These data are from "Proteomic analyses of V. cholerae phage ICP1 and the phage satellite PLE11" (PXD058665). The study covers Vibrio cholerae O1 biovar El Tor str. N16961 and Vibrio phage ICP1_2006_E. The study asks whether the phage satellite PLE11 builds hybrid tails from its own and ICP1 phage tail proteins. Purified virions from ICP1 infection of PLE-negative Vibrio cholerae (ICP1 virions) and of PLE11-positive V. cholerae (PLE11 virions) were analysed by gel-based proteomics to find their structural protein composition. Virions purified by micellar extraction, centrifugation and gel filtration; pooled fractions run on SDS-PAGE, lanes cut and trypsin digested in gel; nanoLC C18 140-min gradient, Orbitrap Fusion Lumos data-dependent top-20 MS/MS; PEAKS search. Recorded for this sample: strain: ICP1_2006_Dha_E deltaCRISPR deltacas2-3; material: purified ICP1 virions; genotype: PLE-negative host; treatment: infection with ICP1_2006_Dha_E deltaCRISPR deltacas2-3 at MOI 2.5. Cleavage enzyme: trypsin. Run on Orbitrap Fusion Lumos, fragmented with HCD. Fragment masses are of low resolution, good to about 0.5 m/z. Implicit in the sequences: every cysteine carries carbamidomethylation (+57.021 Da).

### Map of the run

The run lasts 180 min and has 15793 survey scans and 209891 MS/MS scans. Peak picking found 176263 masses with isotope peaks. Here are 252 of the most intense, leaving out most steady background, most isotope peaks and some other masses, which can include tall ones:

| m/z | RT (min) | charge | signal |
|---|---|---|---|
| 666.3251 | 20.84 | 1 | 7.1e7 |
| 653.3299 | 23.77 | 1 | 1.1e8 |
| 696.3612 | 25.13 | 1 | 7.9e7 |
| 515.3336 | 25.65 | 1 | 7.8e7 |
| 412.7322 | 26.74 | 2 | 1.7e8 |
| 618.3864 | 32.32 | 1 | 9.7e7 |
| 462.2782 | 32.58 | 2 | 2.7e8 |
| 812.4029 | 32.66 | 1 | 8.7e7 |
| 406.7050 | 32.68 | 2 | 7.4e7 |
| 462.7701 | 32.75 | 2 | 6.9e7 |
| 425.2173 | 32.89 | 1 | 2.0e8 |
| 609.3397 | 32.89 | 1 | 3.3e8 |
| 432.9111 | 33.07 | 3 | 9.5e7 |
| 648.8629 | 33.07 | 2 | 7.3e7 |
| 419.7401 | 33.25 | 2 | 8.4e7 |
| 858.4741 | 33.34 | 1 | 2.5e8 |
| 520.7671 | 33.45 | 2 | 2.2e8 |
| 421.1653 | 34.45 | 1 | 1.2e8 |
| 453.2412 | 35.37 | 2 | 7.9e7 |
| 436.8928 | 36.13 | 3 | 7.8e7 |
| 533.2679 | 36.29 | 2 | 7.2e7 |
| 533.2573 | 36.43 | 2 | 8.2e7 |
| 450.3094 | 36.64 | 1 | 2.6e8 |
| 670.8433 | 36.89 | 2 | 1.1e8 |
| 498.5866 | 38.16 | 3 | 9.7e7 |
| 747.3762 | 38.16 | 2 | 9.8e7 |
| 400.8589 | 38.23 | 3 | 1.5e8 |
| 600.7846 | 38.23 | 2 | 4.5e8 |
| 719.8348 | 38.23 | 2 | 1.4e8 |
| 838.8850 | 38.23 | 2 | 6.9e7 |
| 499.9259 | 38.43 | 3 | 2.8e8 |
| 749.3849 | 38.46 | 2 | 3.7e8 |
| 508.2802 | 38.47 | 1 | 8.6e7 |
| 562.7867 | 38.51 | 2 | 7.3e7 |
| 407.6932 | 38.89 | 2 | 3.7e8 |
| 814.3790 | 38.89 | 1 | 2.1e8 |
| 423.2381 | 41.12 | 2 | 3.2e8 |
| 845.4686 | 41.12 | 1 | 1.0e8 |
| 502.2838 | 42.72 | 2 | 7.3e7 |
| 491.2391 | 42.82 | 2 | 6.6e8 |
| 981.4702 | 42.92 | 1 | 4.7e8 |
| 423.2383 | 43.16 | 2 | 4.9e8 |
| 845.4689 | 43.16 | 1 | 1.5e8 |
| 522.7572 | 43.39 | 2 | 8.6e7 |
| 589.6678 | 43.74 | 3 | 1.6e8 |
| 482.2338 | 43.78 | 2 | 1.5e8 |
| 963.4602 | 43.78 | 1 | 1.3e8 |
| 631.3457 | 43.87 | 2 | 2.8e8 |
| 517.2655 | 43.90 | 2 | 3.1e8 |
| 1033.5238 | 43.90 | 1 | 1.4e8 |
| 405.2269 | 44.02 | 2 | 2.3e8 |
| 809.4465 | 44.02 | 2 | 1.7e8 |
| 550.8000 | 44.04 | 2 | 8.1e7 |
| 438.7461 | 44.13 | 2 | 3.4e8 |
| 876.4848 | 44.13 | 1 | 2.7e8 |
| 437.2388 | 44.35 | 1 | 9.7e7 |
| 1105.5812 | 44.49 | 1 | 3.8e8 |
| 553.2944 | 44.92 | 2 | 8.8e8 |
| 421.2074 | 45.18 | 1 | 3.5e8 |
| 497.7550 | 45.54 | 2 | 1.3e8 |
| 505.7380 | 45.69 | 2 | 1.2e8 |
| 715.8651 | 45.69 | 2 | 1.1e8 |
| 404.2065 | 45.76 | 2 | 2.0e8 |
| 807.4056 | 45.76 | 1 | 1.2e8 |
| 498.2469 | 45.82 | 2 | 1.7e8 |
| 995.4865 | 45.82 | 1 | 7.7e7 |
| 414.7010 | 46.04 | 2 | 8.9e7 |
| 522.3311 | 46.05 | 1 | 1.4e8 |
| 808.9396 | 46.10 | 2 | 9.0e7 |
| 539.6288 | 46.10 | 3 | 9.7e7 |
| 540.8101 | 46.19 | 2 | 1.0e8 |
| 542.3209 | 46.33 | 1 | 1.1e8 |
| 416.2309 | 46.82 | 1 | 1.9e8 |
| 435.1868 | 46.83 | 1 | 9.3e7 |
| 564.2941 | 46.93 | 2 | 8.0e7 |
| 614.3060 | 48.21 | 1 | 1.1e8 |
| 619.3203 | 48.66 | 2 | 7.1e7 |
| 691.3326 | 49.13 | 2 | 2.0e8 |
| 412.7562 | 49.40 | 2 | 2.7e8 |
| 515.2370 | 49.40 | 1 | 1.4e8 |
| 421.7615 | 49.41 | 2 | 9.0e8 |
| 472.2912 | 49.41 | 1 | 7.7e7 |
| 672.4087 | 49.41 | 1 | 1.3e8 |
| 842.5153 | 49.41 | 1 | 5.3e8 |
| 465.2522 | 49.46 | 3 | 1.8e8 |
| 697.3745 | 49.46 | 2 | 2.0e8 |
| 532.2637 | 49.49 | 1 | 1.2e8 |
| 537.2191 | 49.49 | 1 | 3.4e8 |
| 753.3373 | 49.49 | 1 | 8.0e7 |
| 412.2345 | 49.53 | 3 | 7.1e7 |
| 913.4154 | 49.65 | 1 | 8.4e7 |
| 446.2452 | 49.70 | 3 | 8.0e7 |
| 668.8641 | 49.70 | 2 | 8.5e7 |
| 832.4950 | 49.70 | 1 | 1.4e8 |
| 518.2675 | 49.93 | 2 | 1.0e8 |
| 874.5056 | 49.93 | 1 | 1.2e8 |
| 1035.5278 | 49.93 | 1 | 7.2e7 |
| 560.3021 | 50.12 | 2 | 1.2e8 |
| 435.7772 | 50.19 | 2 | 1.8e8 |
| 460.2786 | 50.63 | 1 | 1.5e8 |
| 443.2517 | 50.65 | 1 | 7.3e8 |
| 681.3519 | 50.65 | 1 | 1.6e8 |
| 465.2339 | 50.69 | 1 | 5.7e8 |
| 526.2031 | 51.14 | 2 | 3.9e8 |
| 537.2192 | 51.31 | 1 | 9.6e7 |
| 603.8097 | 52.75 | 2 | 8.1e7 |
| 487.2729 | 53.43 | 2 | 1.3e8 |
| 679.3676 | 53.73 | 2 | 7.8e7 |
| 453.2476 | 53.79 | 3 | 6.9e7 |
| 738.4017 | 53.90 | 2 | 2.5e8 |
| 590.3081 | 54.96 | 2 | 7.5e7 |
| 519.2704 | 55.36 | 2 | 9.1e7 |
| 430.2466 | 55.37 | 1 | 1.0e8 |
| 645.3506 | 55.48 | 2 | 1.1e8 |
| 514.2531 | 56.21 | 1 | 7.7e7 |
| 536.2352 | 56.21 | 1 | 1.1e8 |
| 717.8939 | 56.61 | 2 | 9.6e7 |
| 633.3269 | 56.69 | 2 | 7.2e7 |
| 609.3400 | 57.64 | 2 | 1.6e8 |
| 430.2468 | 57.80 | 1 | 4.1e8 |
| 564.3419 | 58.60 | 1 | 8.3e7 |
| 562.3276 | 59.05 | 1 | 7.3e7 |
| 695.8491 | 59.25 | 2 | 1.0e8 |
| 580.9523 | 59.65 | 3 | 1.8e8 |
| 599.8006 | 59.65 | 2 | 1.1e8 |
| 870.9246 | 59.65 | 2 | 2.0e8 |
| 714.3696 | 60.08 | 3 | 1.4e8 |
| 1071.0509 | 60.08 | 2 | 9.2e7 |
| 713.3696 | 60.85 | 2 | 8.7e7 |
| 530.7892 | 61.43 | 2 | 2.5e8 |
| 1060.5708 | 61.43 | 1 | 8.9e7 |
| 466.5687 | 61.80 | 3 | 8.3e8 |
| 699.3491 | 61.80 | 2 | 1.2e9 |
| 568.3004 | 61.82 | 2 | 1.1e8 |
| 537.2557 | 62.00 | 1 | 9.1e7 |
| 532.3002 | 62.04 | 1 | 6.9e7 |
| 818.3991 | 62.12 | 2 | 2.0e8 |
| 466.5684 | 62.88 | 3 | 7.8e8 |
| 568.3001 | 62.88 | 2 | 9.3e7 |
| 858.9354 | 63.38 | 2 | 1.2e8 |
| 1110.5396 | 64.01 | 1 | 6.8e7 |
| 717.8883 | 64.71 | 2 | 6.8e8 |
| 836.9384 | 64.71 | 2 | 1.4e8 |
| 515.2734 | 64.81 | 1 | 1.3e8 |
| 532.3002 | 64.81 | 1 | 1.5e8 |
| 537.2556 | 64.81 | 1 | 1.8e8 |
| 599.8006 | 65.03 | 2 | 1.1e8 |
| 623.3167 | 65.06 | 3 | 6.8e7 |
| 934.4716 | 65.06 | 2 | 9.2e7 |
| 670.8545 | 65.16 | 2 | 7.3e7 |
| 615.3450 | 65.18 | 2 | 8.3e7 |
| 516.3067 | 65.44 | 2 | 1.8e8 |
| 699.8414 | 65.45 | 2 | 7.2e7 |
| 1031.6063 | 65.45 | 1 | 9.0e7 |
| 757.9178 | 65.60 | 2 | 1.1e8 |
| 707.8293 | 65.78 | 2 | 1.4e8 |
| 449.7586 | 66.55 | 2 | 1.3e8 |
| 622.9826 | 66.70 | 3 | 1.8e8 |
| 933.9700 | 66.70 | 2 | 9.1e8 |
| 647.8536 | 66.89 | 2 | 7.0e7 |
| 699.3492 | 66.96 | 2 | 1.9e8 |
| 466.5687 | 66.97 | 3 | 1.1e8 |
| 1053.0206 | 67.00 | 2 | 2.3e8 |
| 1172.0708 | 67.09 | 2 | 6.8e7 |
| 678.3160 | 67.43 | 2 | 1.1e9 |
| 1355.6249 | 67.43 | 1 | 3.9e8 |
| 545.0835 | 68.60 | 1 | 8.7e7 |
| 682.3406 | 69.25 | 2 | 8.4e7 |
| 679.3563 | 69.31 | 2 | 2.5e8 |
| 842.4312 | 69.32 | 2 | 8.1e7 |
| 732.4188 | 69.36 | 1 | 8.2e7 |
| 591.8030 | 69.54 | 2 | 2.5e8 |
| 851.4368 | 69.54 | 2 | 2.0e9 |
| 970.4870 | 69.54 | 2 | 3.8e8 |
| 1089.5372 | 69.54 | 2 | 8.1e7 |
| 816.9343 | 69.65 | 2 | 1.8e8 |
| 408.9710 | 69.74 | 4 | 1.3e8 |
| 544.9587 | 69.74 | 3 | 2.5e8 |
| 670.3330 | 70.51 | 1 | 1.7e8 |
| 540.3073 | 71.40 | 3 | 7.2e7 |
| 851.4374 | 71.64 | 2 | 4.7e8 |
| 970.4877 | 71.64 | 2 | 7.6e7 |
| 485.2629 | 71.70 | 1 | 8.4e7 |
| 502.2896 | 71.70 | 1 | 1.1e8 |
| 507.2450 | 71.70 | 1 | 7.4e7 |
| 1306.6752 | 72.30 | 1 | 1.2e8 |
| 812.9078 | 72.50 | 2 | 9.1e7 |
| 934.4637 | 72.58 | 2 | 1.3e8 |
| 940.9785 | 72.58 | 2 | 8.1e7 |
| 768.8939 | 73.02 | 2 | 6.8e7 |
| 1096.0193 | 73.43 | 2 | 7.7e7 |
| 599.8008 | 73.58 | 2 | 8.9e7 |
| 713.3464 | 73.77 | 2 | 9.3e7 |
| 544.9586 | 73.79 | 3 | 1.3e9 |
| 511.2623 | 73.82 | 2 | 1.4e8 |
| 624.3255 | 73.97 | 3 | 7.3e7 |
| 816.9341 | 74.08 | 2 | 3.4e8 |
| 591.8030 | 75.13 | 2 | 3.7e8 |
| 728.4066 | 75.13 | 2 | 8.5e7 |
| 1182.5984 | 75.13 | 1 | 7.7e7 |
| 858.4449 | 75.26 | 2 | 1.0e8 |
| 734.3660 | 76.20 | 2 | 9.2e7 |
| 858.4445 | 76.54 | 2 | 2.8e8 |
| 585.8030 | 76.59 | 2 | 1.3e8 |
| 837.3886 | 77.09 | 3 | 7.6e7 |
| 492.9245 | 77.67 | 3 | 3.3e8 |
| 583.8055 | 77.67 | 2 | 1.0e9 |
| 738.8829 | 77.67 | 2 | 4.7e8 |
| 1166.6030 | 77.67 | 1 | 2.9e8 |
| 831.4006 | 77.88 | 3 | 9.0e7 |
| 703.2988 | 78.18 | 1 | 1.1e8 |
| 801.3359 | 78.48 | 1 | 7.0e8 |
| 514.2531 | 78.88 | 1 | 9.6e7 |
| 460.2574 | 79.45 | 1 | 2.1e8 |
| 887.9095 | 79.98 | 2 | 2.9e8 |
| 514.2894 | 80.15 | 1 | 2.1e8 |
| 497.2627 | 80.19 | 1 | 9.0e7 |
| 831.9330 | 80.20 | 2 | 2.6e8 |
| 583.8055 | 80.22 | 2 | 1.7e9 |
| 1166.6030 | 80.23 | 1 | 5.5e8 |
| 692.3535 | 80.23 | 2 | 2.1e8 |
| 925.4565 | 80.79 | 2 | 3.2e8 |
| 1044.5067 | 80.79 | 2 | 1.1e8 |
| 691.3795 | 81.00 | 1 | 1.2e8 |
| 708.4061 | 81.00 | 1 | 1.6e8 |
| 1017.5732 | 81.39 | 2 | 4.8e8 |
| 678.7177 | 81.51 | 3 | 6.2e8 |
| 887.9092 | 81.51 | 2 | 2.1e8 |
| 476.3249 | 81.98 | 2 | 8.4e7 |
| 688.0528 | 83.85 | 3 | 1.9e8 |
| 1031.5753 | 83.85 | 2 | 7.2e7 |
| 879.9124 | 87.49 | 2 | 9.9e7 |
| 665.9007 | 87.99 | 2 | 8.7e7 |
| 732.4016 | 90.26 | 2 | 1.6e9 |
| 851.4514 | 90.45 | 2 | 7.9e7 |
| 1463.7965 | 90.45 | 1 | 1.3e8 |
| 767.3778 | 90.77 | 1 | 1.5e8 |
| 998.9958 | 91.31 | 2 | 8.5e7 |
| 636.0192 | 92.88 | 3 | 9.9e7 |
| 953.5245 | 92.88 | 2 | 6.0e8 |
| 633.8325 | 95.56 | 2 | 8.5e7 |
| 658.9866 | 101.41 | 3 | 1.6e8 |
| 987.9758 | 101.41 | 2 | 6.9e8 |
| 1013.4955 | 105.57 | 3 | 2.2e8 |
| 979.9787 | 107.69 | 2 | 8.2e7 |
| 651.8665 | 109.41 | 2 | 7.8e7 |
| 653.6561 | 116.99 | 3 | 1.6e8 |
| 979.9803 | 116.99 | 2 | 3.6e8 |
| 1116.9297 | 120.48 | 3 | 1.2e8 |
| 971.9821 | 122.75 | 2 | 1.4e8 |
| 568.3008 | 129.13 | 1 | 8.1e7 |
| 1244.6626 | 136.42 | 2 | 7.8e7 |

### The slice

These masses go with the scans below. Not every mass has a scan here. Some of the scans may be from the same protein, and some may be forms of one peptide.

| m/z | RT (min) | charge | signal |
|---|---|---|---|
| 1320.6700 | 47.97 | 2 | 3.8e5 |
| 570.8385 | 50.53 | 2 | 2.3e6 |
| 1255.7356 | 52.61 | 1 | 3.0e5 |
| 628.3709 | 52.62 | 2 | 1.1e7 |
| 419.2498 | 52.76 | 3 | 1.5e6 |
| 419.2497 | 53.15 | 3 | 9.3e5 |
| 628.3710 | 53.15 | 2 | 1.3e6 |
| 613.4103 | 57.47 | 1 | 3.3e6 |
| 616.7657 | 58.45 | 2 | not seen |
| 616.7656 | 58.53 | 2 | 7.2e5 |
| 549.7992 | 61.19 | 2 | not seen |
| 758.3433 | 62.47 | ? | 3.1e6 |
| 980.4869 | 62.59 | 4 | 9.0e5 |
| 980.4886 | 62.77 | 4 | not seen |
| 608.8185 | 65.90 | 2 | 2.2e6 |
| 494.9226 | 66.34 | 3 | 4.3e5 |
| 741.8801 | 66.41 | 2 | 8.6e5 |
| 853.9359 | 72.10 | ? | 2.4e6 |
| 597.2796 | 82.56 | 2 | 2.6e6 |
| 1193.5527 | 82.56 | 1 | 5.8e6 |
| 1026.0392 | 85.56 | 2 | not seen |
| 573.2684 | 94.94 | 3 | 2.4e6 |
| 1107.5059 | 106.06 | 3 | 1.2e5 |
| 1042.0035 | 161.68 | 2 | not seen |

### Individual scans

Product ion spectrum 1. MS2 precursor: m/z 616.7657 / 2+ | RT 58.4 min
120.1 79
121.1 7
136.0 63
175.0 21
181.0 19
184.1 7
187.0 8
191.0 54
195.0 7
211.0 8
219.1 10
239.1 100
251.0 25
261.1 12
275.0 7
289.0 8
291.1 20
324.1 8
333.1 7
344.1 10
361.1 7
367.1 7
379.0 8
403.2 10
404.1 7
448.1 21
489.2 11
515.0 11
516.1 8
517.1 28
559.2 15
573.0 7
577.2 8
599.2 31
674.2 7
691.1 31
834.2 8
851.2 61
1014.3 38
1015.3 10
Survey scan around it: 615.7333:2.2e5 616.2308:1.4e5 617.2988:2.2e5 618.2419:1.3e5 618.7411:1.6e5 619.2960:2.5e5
Assignment: AFYCNESWR (near certain)
Source protein: Ribonucleoside-diphosphate reductase (ORF203, F1D1M7, Vibrio phage ICP1)
Peaks accounted for: 175.0 y1 | 361.1 y2 | 448.1 y3 | 577.2 y4 | 289.0 y4^2+ | 691.1 y5 | 851.2 y6 | 1014.3 y7 | 219.1 b2 | 344.1 y2-NH3 | 559.2 y4-H2O | 674.2 y5-NH3 | 834.2 y6-NH3 | 191.0 a2 | 120.1 Imm-F | 136.0 Imm-Y | 1015.3 y7 isotope

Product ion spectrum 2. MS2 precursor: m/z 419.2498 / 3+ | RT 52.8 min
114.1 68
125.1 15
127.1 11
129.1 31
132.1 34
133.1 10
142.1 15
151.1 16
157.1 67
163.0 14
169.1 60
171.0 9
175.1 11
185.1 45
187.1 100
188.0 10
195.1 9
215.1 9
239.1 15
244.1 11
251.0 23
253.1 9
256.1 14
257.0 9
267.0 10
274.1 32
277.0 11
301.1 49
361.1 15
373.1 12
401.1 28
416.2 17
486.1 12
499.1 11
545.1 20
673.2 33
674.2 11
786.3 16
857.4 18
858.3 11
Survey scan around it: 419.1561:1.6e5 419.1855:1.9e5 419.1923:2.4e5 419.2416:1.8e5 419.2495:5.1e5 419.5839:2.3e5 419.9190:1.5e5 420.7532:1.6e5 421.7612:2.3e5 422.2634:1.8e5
Assignment: TIALAIKEDGPK (near certain)
Source protein: Uncharacterized protein ORF78 (ORF78, F1D1A0, Vibrio phage ICP1)
Peaks accounted for: 244.1 y2 | 301.1 y3 | 151.1 y3^2+ | 416.2 y4 | 545.1 y5 | 673.2 y6 | 786.3 y7 | 857.4 y8 | 486.1 y9^2+ | 215.1 b2 | 187.1 a2 | 674.2 y6 isotope | 858.3 y8 isotope

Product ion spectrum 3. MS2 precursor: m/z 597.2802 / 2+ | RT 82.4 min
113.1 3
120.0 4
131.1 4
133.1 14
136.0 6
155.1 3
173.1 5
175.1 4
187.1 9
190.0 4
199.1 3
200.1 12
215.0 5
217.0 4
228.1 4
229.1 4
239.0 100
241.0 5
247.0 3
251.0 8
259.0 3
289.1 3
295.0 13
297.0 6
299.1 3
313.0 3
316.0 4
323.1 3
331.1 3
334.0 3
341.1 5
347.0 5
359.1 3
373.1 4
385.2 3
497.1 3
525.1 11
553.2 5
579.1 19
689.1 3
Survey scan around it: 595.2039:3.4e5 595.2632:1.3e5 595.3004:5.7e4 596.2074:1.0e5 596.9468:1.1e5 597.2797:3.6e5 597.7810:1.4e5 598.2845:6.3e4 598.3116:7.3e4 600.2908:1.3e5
Assignment: NLLGFGEESGGN (very likely)
Source protein: Uncharacterized protein ORF78 (ORF78, F1D1A0, Vibrio phage ICP1)
Peaks accounted for: 133.1 y1 | 190.0 y2 | 247.0 y3 | 334.0 y4 | 228.1 b2 | 341.1 b3 | 173.1 y2-NH3 | 323.1 b3-H2O | 200.1 a2 | 120.0 Imm-F

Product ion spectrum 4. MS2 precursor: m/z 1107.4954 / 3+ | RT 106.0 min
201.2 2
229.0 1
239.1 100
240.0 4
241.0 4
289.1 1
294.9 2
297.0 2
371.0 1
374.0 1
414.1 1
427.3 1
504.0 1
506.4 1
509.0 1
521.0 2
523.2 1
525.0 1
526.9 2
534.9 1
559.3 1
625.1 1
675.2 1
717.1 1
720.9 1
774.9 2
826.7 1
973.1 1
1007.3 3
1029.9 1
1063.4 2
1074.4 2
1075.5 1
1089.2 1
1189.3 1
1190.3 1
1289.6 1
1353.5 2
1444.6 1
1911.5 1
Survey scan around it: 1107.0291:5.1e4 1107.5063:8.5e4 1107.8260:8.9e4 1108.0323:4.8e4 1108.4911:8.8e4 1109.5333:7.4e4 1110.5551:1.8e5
Assignment: EYTSMANPASVYCVEQGGQLEMVTENEQR (toss-up)
Source protein: Hemolysin (VC_A0594, B1B1N2, Vibrio cholerae), if the peptide is right
Peaks accounted for: nothing assigned

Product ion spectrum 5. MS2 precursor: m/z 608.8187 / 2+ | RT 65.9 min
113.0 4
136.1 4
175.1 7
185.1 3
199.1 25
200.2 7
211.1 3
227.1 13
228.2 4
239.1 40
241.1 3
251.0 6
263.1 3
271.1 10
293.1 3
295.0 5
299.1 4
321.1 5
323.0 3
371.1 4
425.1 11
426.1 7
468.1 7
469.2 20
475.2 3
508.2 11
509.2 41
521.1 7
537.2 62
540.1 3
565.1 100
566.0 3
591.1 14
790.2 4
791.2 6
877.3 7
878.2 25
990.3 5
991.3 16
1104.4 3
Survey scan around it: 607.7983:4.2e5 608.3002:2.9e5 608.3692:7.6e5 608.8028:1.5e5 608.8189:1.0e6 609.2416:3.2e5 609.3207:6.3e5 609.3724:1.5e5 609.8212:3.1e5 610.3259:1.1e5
Assignment: LLISSYDSYR (very likely)
Source protein: Ribonucleoside-diphosphate reductase (ORF203, F1D1M7, Vibrio phage ICP1)
Peaks accounted for: 175.1 y1 | 425.1 y3 | 540.1 y4 | 790.2 y6 | 877.3 y7 | 990.3 y8 | 227.1 b2 | 321.1 y2-NH3 | 199.1 a2 | 136.1 Imm-Y

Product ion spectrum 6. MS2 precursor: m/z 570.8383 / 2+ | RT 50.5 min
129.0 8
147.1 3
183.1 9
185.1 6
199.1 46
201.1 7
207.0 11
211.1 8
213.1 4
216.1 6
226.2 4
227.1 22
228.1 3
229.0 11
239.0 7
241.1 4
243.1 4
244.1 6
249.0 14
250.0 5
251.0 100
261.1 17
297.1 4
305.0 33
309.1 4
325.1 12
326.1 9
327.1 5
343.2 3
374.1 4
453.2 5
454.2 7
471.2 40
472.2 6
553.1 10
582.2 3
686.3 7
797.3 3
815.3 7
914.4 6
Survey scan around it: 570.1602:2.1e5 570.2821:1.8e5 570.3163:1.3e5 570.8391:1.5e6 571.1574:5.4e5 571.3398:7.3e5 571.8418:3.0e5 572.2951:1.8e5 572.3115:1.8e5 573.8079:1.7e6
Assignment: LLVESQPLNK (near certain)
Source protein: Uncharacterized protein ORF177 (ORF177, F1D1K0, Vibrio phage ICP1)
Peaks accounted for: 147.1 y1 | 261.1 y2 | 374.1 y3 | 471.2 y4 | 686.3 y6 | 815.3 y7 | 914.4 y8 | 227.1 b2 | 129.0 y1-H2O | 243.1 y2-H2O | 244.1 y2-NH3 | 453.2 y4-H2O | 454.2 y4-NH3 | 582.2 y5-NH3 | 797.3 y7-H2O | 199.1 a2 | 472.2 y4 isotope

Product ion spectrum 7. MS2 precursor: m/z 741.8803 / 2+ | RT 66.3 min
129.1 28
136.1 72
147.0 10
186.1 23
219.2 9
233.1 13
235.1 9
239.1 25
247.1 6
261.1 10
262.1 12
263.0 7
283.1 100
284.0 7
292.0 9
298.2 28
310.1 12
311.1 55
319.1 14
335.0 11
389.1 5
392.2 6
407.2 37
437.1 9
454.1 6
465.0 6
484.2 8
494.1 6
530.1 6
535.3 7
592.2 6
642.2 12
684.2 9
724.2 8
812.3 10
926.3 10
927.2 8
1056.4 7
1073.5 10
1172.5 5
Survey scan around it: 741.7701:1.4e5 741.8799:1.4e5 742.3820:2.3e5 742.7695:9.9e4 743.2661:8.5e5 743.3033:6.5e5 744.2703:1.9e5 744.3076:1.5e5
Assignment: FYVFNGYGKPYK (near certain)
Source protein: Ribonucleoside-diphosphate reductase (ORF203, F1D1M7, Vibrio phage ICP1)
Peaks accounted for: 147.0 y1 | 310.1 y2 | 407.2 y3 | 535.3 y4 | 592.2 y5 | 812.3 y7 | 926.3 y8 | 1073.5 y9 | 1172.5 y10 | 311.1 b2 | 129.1 y1-H2O | 292.0 y2-H2O | 389.1 y3-H2O | 1056.4 y9-NH3 | 392.2 b3-H2O | 283.1 a2 | 136.1 Imm-Y | 927.2 y8 isotope

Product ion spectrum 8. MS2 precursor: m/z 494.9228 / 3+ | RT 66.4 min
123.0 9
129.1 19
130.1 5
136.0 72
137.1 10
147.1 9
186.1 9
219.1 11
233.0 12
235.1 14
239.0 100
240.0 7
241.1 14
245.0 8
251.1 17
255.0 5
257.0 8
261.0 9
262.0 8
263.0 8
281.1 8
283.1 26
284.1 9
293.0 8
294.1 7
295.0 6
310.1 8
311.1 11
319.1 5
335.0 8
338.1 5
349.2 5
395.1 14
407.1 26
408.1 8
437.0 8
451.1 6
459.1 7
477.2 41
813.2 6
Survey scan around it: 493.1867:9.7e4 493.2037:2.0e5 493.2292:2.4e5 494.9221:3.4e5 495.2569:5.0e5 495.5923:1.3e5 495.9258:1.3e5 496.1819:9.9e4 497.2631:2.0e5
The same neutral mass as scan 7, in a different charge state and at about the same time. Recurring here: that scan's b2, y1, y2 and y3.
Assignment: FYVFNGYGKPYK (very likely)
Source protein: Ribonucleoside-diphosphate reductase (ORF203, F1D1M7, Vibrio phage ICP1)
Peaks accounted for: 147.1 y1 | 310.1 y2 | 407.1 y3 | 311.1 b2 | 129.1 y1-H2O | 283.1 a2 | 136.0 Imm-Y | 408.1 y3 isotope

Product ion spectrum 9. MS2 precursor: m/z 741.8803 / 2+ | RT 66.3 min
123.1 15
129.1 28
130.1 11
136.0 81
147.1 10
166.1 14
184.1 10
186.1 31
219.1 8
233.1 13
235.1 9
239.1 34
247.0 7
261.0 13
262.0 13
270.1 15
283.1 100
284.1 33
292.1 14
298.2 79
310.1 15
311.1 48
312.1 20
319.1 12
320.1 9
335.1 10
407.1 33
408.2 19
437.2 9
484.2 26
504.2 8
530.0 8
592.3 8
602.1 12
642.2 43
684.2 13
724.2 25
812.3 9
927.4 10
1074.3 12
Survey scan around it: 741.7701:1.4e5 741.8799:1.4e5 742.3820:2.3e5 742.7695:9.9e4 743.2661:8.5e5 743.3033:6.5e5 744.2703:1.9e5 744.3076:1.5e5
The same precursor as scan 7 and at about the same time. Shared peaks include scan 7's b2, y1, y2, y3, y5 and y7.
Assignment: FYVFNGYGKPYK (near certain)
Source protein: Ribonucleoside-diphosphate reductase (ORF203, F1D1M7, Vibrio phage ICP1)
Peaks accounted for: 147.1 y1 | 310.1 y2 | 407.1 y3 | 592.3 y5 | 812.3 y7 | 311.1 b2 | 129.1 y1-H2O | 292.1 y2-H2O | 283.1 a2 | 136.0 Imm-Y

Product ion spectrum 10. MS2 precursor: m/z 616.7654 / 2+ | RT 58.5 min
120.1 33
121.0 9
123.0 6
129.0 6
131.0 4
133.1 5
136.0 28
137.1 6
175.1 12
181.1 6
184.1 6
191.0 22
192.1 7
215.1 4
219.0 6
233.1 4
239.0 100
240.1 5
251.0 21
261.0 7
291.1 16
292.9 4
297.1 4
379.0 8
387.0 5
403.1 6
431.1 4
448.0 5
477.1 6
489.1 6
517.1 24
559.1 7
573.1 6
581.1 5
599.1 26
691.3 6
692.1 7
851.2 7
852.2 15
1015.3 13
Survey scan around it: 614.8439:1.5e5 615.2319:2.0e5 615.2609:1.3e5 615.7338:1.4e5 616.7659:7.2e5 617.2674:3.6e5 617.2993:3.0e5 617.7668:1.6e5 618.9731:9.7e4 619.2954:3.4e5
Same precursor as scan 1 and at about the same time. Shared peaks include scan 1's b2, y1, y3, y5 and y6.
Assignment: AFYCNESWR (near certain)
Source protein: Ribonucleoside-diphosphate reductase (ORF203, F1D1M7, Vibrio phage ICP1)
Peaks accounted for: 175.1 y1 | 448.0 y3 | 691.3 y5 | 851.2 y6 | 219.0 b2 | 431.1 y3-NH3 | 191.0 a2 | 120.1 Imm-F | 136.0 Imm-Y

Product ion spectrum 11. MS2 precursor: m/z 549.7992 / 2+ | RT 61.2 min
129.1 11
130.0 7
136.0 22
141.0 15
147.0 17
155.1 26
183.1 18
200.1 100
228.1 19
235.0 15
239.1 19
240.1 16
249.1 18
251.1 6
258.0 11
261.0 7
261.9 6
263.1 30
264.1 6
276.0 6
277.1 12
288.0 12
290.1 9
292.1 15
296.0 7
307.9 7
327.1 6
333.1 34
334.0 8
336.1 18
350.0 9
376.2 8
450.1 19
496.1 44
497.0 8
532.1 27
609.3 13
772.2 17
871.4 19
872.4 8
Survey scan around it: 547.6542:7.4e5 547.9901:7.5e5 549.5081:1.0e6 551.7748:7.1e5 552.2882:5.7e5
Assignment: NIVYLYGEK (near certain)
Source protein: Ribonucleoside-diphosphate reductase (ORF203, F1D1M7, Vibrio phage ICP1)
Peaks accounted for: 147.0 y1 | 276.0 y2 | 333.1 y3 | 496.1 y4 | 249.1 y4^2+ | 609.3 y5 | 772.2 y6 | 871.4 y7 | 228.1 b2 | 327.1 b3 | 129.1 y1-H2O | 258.0 y2-H2O | 296.0 y5-H2O^2+ | 200.1 a2 | 136.0 Imm-Y | 497.0 y4 isotope | 872.4 y7 isotope

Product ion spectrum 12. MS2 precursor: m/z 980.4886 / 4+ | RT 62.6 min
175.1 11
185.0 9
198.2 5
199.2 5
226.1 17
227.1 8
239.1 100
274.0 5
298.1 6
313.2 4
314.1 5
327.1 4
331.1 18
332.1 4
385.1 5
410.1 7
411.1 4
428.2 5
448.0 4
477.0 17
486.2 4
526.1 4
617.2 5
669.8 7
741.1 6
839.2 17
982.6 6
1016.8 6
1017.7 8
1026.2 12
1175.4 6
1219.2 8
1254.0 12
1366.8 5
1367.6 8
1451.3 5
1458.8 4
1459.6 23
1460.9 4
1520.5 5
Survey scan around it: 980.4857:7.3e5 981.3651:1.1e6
Assignment: AATTTFLAPQPSPQASGQISGETPVGSGGTSTTKEEDRR selected as M+1 (long shot) or AATTTFLAPQ(+0.98)PSPQASGQISGETPVGSGGTSTTKEEDRR (long shot)
Source protein: Uncharacterized protein ORF78 (ORF78, F1D1A0, Vibrio phage ICP1), if the peptide is right
Peaks accounted for (best match): 175.1 y1 | 331.1 y2 | 741.1 y14^2+ | 839.2 y16^2+ | 982.6 y19^2+ | 1026.2 y20^2+ | 1175.4 y23^2+ | 1254.0 y25^2+ | 1366.8 y27^2+ | 1458.8 y29^2+ | 313.2 y2-H2O | 314.1 y2-NH3 | 226.1 b3-H2O | 327.1 b4-H2O

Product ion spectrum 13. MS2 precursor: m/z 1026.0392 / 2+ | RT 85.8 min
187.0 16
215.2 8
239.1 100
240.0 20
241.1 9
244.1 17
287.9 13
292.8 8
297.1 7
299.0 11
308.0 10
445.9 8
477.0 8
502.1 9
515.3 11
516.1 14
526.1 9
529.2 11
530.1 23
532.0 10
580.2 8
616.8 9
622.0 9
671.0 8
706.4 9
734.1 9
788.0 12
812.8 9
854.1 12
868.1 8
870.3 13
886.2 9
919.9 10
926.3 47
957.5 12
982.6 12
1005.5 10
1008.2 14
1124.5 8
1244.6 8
Assignment: TISDVKDESNLYDTLIPK (long shot)
Source protein: Uncharacterized protein ORF177 (ORF177, F1D1K0, Vibrio phage ICP1), if the peptide is right
Peaks accounted for: 244.1 y2 | 215.2 b2 | 516.1 b5 | 870.3 b8-H2O | 957.5 b9-H2O | 187.0 a2

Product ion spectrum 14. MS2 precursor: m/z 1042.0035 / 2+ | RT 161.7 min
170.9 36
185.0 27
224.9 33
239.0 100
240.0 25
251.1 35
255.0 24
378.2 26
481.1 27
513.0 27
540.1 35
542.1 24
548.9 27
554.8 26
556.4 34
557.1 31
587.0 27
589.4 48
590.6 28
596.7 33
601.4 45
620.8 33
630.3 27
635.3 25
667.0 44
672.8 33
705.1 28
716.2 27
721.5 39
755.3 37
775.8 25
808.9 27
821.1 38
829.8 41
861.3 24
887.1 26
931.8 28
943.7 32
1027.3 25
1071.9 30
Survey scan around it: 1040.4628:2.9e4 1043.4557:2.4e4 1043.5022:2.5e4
Assignment: unidentified

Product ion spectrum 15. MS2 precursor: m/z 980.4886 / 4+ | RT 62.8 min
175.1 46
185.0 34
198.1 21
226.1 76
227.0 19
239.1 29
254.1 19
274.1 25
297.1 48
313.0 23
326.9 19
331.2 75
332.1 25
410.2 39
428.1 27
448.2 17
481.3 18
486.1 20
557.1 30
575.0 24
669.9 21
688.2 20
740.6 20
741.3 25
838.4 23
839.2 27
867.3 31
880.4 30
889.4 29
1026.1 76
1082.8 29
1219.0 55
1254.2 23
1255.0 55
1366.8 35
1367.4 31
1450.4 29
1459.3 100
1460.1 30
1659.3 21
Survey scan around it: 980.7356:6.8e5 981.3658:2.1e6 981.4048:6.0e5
Assignment: AATTTFLAPQPSPQASGQ(+0.98)ISGETPVGSGGTSTTKEEDRR (long shot) or AATTTFLAPQPSPQ(+0.98)ASGQISGETPVGSGGTSTTKEEDRR (long shot) or AATTTFLAPQPSPQASGQISGETPVGSGGTSTTKEEDRR selected as M+1 (long shot) or AATTTFLAPQ(+0.98)PSPQASGQISGETPVGSGGTSTTKEEDRR (long shot)
Source protein: Uncharacterized protein ORF78 (ORF78, F1D1A0, Vibrio phage ICP1), if the peptide is right
Peaks accounted for (best match): 175.1 y1 | 331.2 y2 | 741.3 y14^2+ | 839.2 y16^2+ | 889.4 y17^2+ | 1026.1 y20^2+ | 1082.8 y21^2+ | 1219.0 y24^2+ | 1255.0 y25^2+ | 1367.4 y27^2+ | 1459.3 y29^2+ | 297.1 b6^2+ | 1450.4 y29-H2O^2+ | 226.1 b3-H2O | 428.1 b5-H2O or y3-H2O

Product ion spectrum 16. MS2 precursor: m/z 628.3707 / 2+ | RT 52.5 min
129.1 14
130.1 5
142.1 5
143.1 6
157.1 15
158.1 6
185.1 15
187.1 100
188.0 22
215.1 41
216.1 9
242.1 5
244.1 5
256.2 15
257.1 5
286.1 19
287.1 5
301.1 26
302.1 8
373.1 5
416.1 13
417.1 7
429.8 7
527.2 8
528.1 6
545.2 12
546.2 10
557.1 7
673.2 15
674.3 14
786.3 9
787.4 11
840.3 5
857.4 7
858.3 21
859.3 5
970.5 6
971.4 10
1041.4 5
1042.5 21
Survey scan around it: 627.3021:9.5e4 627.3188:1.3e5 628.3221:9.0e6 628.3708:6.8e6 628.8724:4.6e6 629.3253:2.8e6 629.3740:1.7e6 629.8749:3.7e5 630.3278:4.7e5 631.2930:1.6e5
The same neutral mass as scan 2, in a different charge state and at about the same time. Shared peaks include scan 2's b2, y2, y3, y4, y5, y6, y7 and y8.
Assignment: TIALAIKEDGPK (near certain)
Source protein: Uncharacterized protein ORF78 (ORF78, F1D1A0, Vibrio phage ICP1)
Peaks accounted for: 244.1 y2 | 301.1 y3 | 416.1 y4 | 545.2 y5 | 673.2 y6 | 786.3 y7 | 857.4 y8 | 970.5 y9 | 1041.4 y10 | 215.1 b2 | 286.1 b3 | 129.1 y1-H2O | 527.2 y5-H2O | 187.1 a2

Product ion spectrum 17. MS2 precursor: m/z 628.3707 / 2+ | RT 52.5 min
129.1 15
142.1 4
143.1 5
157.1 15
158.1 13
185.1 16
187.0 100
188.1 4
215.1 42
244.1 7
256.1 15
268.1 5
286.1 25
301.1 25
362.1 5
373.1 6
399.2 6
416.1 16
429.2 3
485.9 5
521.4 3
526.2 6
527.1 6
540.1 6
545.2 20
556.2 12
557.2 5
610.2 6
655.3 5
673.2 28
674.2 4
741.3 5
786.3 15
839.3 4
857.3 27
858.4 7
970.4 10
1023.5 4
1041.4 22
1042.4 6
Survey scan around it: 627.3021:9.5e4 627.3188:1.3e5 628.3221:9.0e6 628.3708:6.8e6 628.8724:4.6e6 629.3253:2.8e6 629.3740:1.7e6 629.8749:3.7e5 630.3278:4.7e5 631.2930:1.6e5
The same precursor as scan 16 and at about the same time. Recurring here: scan 16's y3, y4, y5, y6, y7, y8, y9 and y10.
Assignment: TIALAIKEDGPK (near certain)
Source protein: Uncharacterized protein ORF78 (ORF78, F1D1A0, Vibrio phage ICP1)
Peaks accounted for: 244.1 y2 | 301.1 y3 | 416.1 y4 | 545.2 y5 | 673.2 y6 | 786.3 y7 | 857.3 y8 | 429.2 y8^2+ | 970.4 y9 | 485.9 y9^2+ | 1041.4 y10 | 521.4 y10^2+ | 215.1 b2 | 286.1 b3 | 399.2 b4 | 129.1 y1-H2O | 527.1 y5-H2O | 655.3 y6-H2O | 839.3 y8-H2O | 1023.5 y10-H2O | 268.1 b3-H2O | 187.0 a2 | 674.2 y6 isotope | 858.4 y8 isotope | 1042.4 y10 isotope

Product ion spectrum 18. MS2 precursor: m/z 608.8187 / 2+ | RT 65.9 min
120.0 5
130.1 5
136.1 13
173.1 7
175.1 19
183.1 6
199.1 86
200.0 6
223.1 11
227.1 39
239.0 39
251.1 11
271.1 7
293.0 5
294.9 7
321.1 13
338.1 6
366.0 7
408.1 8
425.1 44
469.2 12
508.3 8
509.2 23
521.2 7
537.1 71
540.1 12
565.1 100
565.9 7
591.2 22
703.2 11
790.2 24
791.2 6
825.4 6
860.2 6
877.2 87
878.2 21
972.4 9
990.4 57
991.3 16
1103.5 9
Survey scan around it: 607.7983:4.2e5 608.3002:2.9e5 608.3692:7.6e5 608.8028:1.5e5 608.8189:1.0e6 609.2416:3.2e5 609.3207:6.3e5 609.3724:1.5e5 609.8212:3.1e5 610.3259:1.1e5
Same precursor as scan 5 and at about the same time. Shared peaks include scan 5's b2, y1, y3, y4, y6, y7 and y8.
Assignment: LLISSYDSYR (near certain)
Source protein: Ribonucleoside-diphosphate reductase (ORF203, F1D1M7, Vibrio phage ICP1)
Peaks accounted for: 175.1 y1 | 338.1 y2 | 425.1 y3 | 540.1 y4 | 703.2 y5 | 790.2 y6 | 877.2 y7 | 990.4 y8 | 1103.5 y9 | 227.1 b2 | 321.1 y2-NH3 | 408.1 y3-NH3 | 860.2 y7-NH3 | 972.4 y8-H2O | 199.1 a2 | 136.1 Imm-Y | 791.2 y6 isotope | 878.2 y7 isotope | 991.3 y8 isotope

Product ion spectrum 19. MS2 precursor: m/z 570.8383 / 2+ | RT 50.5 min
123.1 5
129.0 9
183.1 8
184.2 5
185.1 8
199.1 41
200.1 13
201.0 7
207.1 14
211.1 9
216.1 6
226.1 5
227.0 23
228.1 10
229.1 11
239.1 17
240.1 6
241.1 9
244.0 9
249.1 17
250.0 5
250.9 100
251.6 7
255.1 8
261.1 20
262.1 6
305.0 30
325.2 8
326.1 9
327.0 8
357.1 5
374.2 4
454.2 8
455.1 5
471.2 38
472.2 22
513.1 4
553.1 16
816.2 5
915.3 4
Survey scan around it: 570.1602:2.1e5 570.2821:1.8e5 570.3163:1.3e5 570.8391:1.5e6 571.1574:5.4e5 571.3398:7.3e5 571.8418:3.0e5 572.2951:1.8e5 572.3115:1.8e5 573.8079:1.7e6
The same precursor as scan 6 and at about the same time. The peaks in common include that scan's b2, y2, y3 and y4.
Assignment: LLVESQPLNK (near certain)
Source protein: Uncharacterized protein ORF177 (ORF177, F1D1K0, Vibrio phage ICP1)
Peaks accounted for: 261.1 y2 | 374.2 y3 | 471.2 y4 | 227.0 b2 | 326.1 b3 | 129.0 y1-H2O | 244.0 y2-NH3 | 357.1 y3-NH3 | 454.2 y4-NH3 | 199.1 a2

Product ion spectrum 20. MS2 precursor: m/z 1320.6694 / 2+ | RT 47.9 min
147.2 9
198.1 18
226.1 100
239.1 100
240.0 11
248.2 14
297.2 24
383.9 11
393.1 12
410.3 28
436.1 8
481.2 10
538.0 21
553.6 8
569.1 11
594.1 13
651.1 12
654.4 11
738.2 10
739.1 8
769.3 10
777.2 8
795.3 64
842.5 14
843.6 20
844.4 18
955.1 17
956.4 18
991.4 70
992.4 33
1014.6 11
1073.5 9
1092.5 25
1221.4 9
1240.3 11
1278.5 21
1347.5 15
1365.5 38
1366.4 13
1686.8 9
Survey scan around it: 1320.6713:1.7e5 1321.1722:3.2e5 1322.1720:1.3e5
Assignment: LAPQPSPQASGQISGETPVGSGGTSTTK (very likely)
Source protein: Uncharacterized protein ORF78 (ORF78, F1D1A0, Vibrio phage ICP1)
Peaks accounted for: 147.2 y1 | 248.2 y2 | 436.1 y4 | 651.1 y7 | 738.2 y8 | 795.3 y9 | 991.4 y11 | 1092.5 y12 | 1221.4 y13 | 1278.5 y14 | 1365.5 y15 | 410.3 b4 | 777.2 y9-H2O | 1347.5 y15-H2O | 393.1 b4-NH3 | 594.1 y6 or b6 | 992.4 y11 isotope | 1366.4 y15 isotope

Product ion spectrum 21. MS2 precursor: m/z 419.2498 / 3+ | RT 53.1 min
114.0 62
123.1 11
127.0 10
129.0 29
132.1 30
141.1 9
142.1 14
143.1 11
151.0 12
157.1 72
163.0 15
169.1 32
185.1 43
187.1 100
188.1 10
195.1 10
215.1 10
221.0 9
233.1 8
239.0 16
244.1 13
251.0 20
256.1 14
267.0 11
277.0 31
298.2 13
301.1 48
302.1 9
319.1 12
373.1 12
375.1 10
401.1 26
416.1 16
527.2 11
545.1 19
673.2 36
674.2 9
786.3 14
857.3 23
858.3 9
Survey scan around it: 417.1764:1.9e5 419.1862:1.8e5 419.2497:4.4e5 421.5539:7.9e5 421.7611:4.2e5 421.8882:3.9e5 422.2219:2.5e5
The same precursor as scan 2 and at about the same time. Shared peaks include scan 2's y2, y3, y3^2+, y4, y5, y6, y7 and y8.
Assignment: TIALAIKEDGPK (near certain)
Source protein: Uncharacterized protein ORF78 (ORF78, F1D1A0, Vibrio phage ICP1)
Peaks accounted for: 244.1 y2 | 301.1 y3 | 151.0 y3^2+ | 416.1 y4 | 545.1 y5 | 673.2 y6 | 786.3 y7 | 857.3 y8 | 215.1 b2 | 129.0 y1-H2O | 527.2 y5-H2O | 187.1 a2 | 674.2 y6 isotope | 858.3 y8 isotope

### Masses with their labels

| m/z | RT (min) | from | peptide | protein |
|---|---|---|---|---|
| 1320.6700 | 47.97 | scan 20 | LAPQPSPQASGQISGETPVGSGGTSTTK | ORF78 |
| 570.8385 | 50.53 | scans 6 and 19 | LLVESQPLNK | ORF177 |
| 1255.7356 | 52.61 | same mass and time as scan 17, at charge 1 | TIALAIKEDGPK | ORF78 |
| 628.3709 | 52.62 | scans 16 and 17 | TIALAIKEDGPK | ORF78 |
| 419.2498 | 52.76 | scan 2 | TIALAIKEDGPK | ORF78 |
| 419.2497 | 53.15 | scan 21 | TIALAIKEDGPK | ORF78 |
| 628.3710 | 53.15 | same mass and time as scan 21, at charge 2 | TIALAIKEDGPK | ORF78 |
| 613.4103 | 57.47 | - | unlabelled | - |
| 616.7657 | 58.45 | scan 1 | AFYCNESWR | ORF203 |
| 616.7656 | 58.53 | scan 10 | AFYCNESWR | ORF203 |
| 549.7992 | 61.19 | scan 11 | NIVYLYGEK | ORF203 |
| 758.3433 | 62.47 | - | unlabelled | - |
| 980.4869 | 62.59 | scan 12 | AATTTFLAPQPSPQASGQISGETPVGSGGTSTTKEEDRR selected as M+1 (only a guess) | ORF78, if the peptide is right |
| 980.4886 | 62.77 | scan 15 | AATTTFLAPQPSPQASGQ(+0.98)ISGETPVGSGGTSTTKEEDRR (only a guess) | ORF78, if the peptide is right |
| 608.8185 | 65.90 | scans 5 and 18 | LLISSYDSYR | ORF203 |
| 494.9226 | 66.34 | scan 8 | FYVFNGYGKPYK | ORF203 |
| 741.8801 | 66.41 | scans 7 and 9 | FYVFNGYGKPYK | ORF203 |
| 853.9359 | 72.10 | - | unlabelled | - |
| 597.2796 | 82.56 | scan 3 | NLLGFGEESGGN | ORF78 |
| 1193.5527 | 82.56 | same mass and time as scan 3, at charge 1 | NLLGFGEESGGN | ORF78 |
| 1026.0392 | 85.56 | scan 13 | TISDVKDESNLYDTLIPK (only a guess) | ORF177, if the peptide is right |
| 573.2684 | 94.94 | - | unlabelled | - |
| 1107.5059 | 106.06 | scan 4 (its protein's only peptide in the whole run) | EYTSMANPASVYCVEQGGQLEMVTENEQR (uncertain) | Hemolysin (B1B1N2), if the peptide is right (rests on one peptide) |
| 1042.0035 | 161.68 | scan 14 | unlabelled | - |

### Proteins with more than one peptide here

- Scans 1, 5, 7, 8, 9, 10, 11 and 18: 4 peptides of Ribonucleoside-diphosphate reductase (ORF203, F1D1M7, Vibrio phage ICP1). These scans cover residues 488-499, 546-554 and 672-690 of its 1076 residues.
- Scans 2, 3, 16, 17, 20 and 21: 3 peptides of Uncharacterized protein ORF78 (ORF78, F1D1A0, Vibrio phage ICP1). These scans cover residues 145-172, 178-189 and 193-204 of its 204 residues. Scans 12 and 15 may belong here too.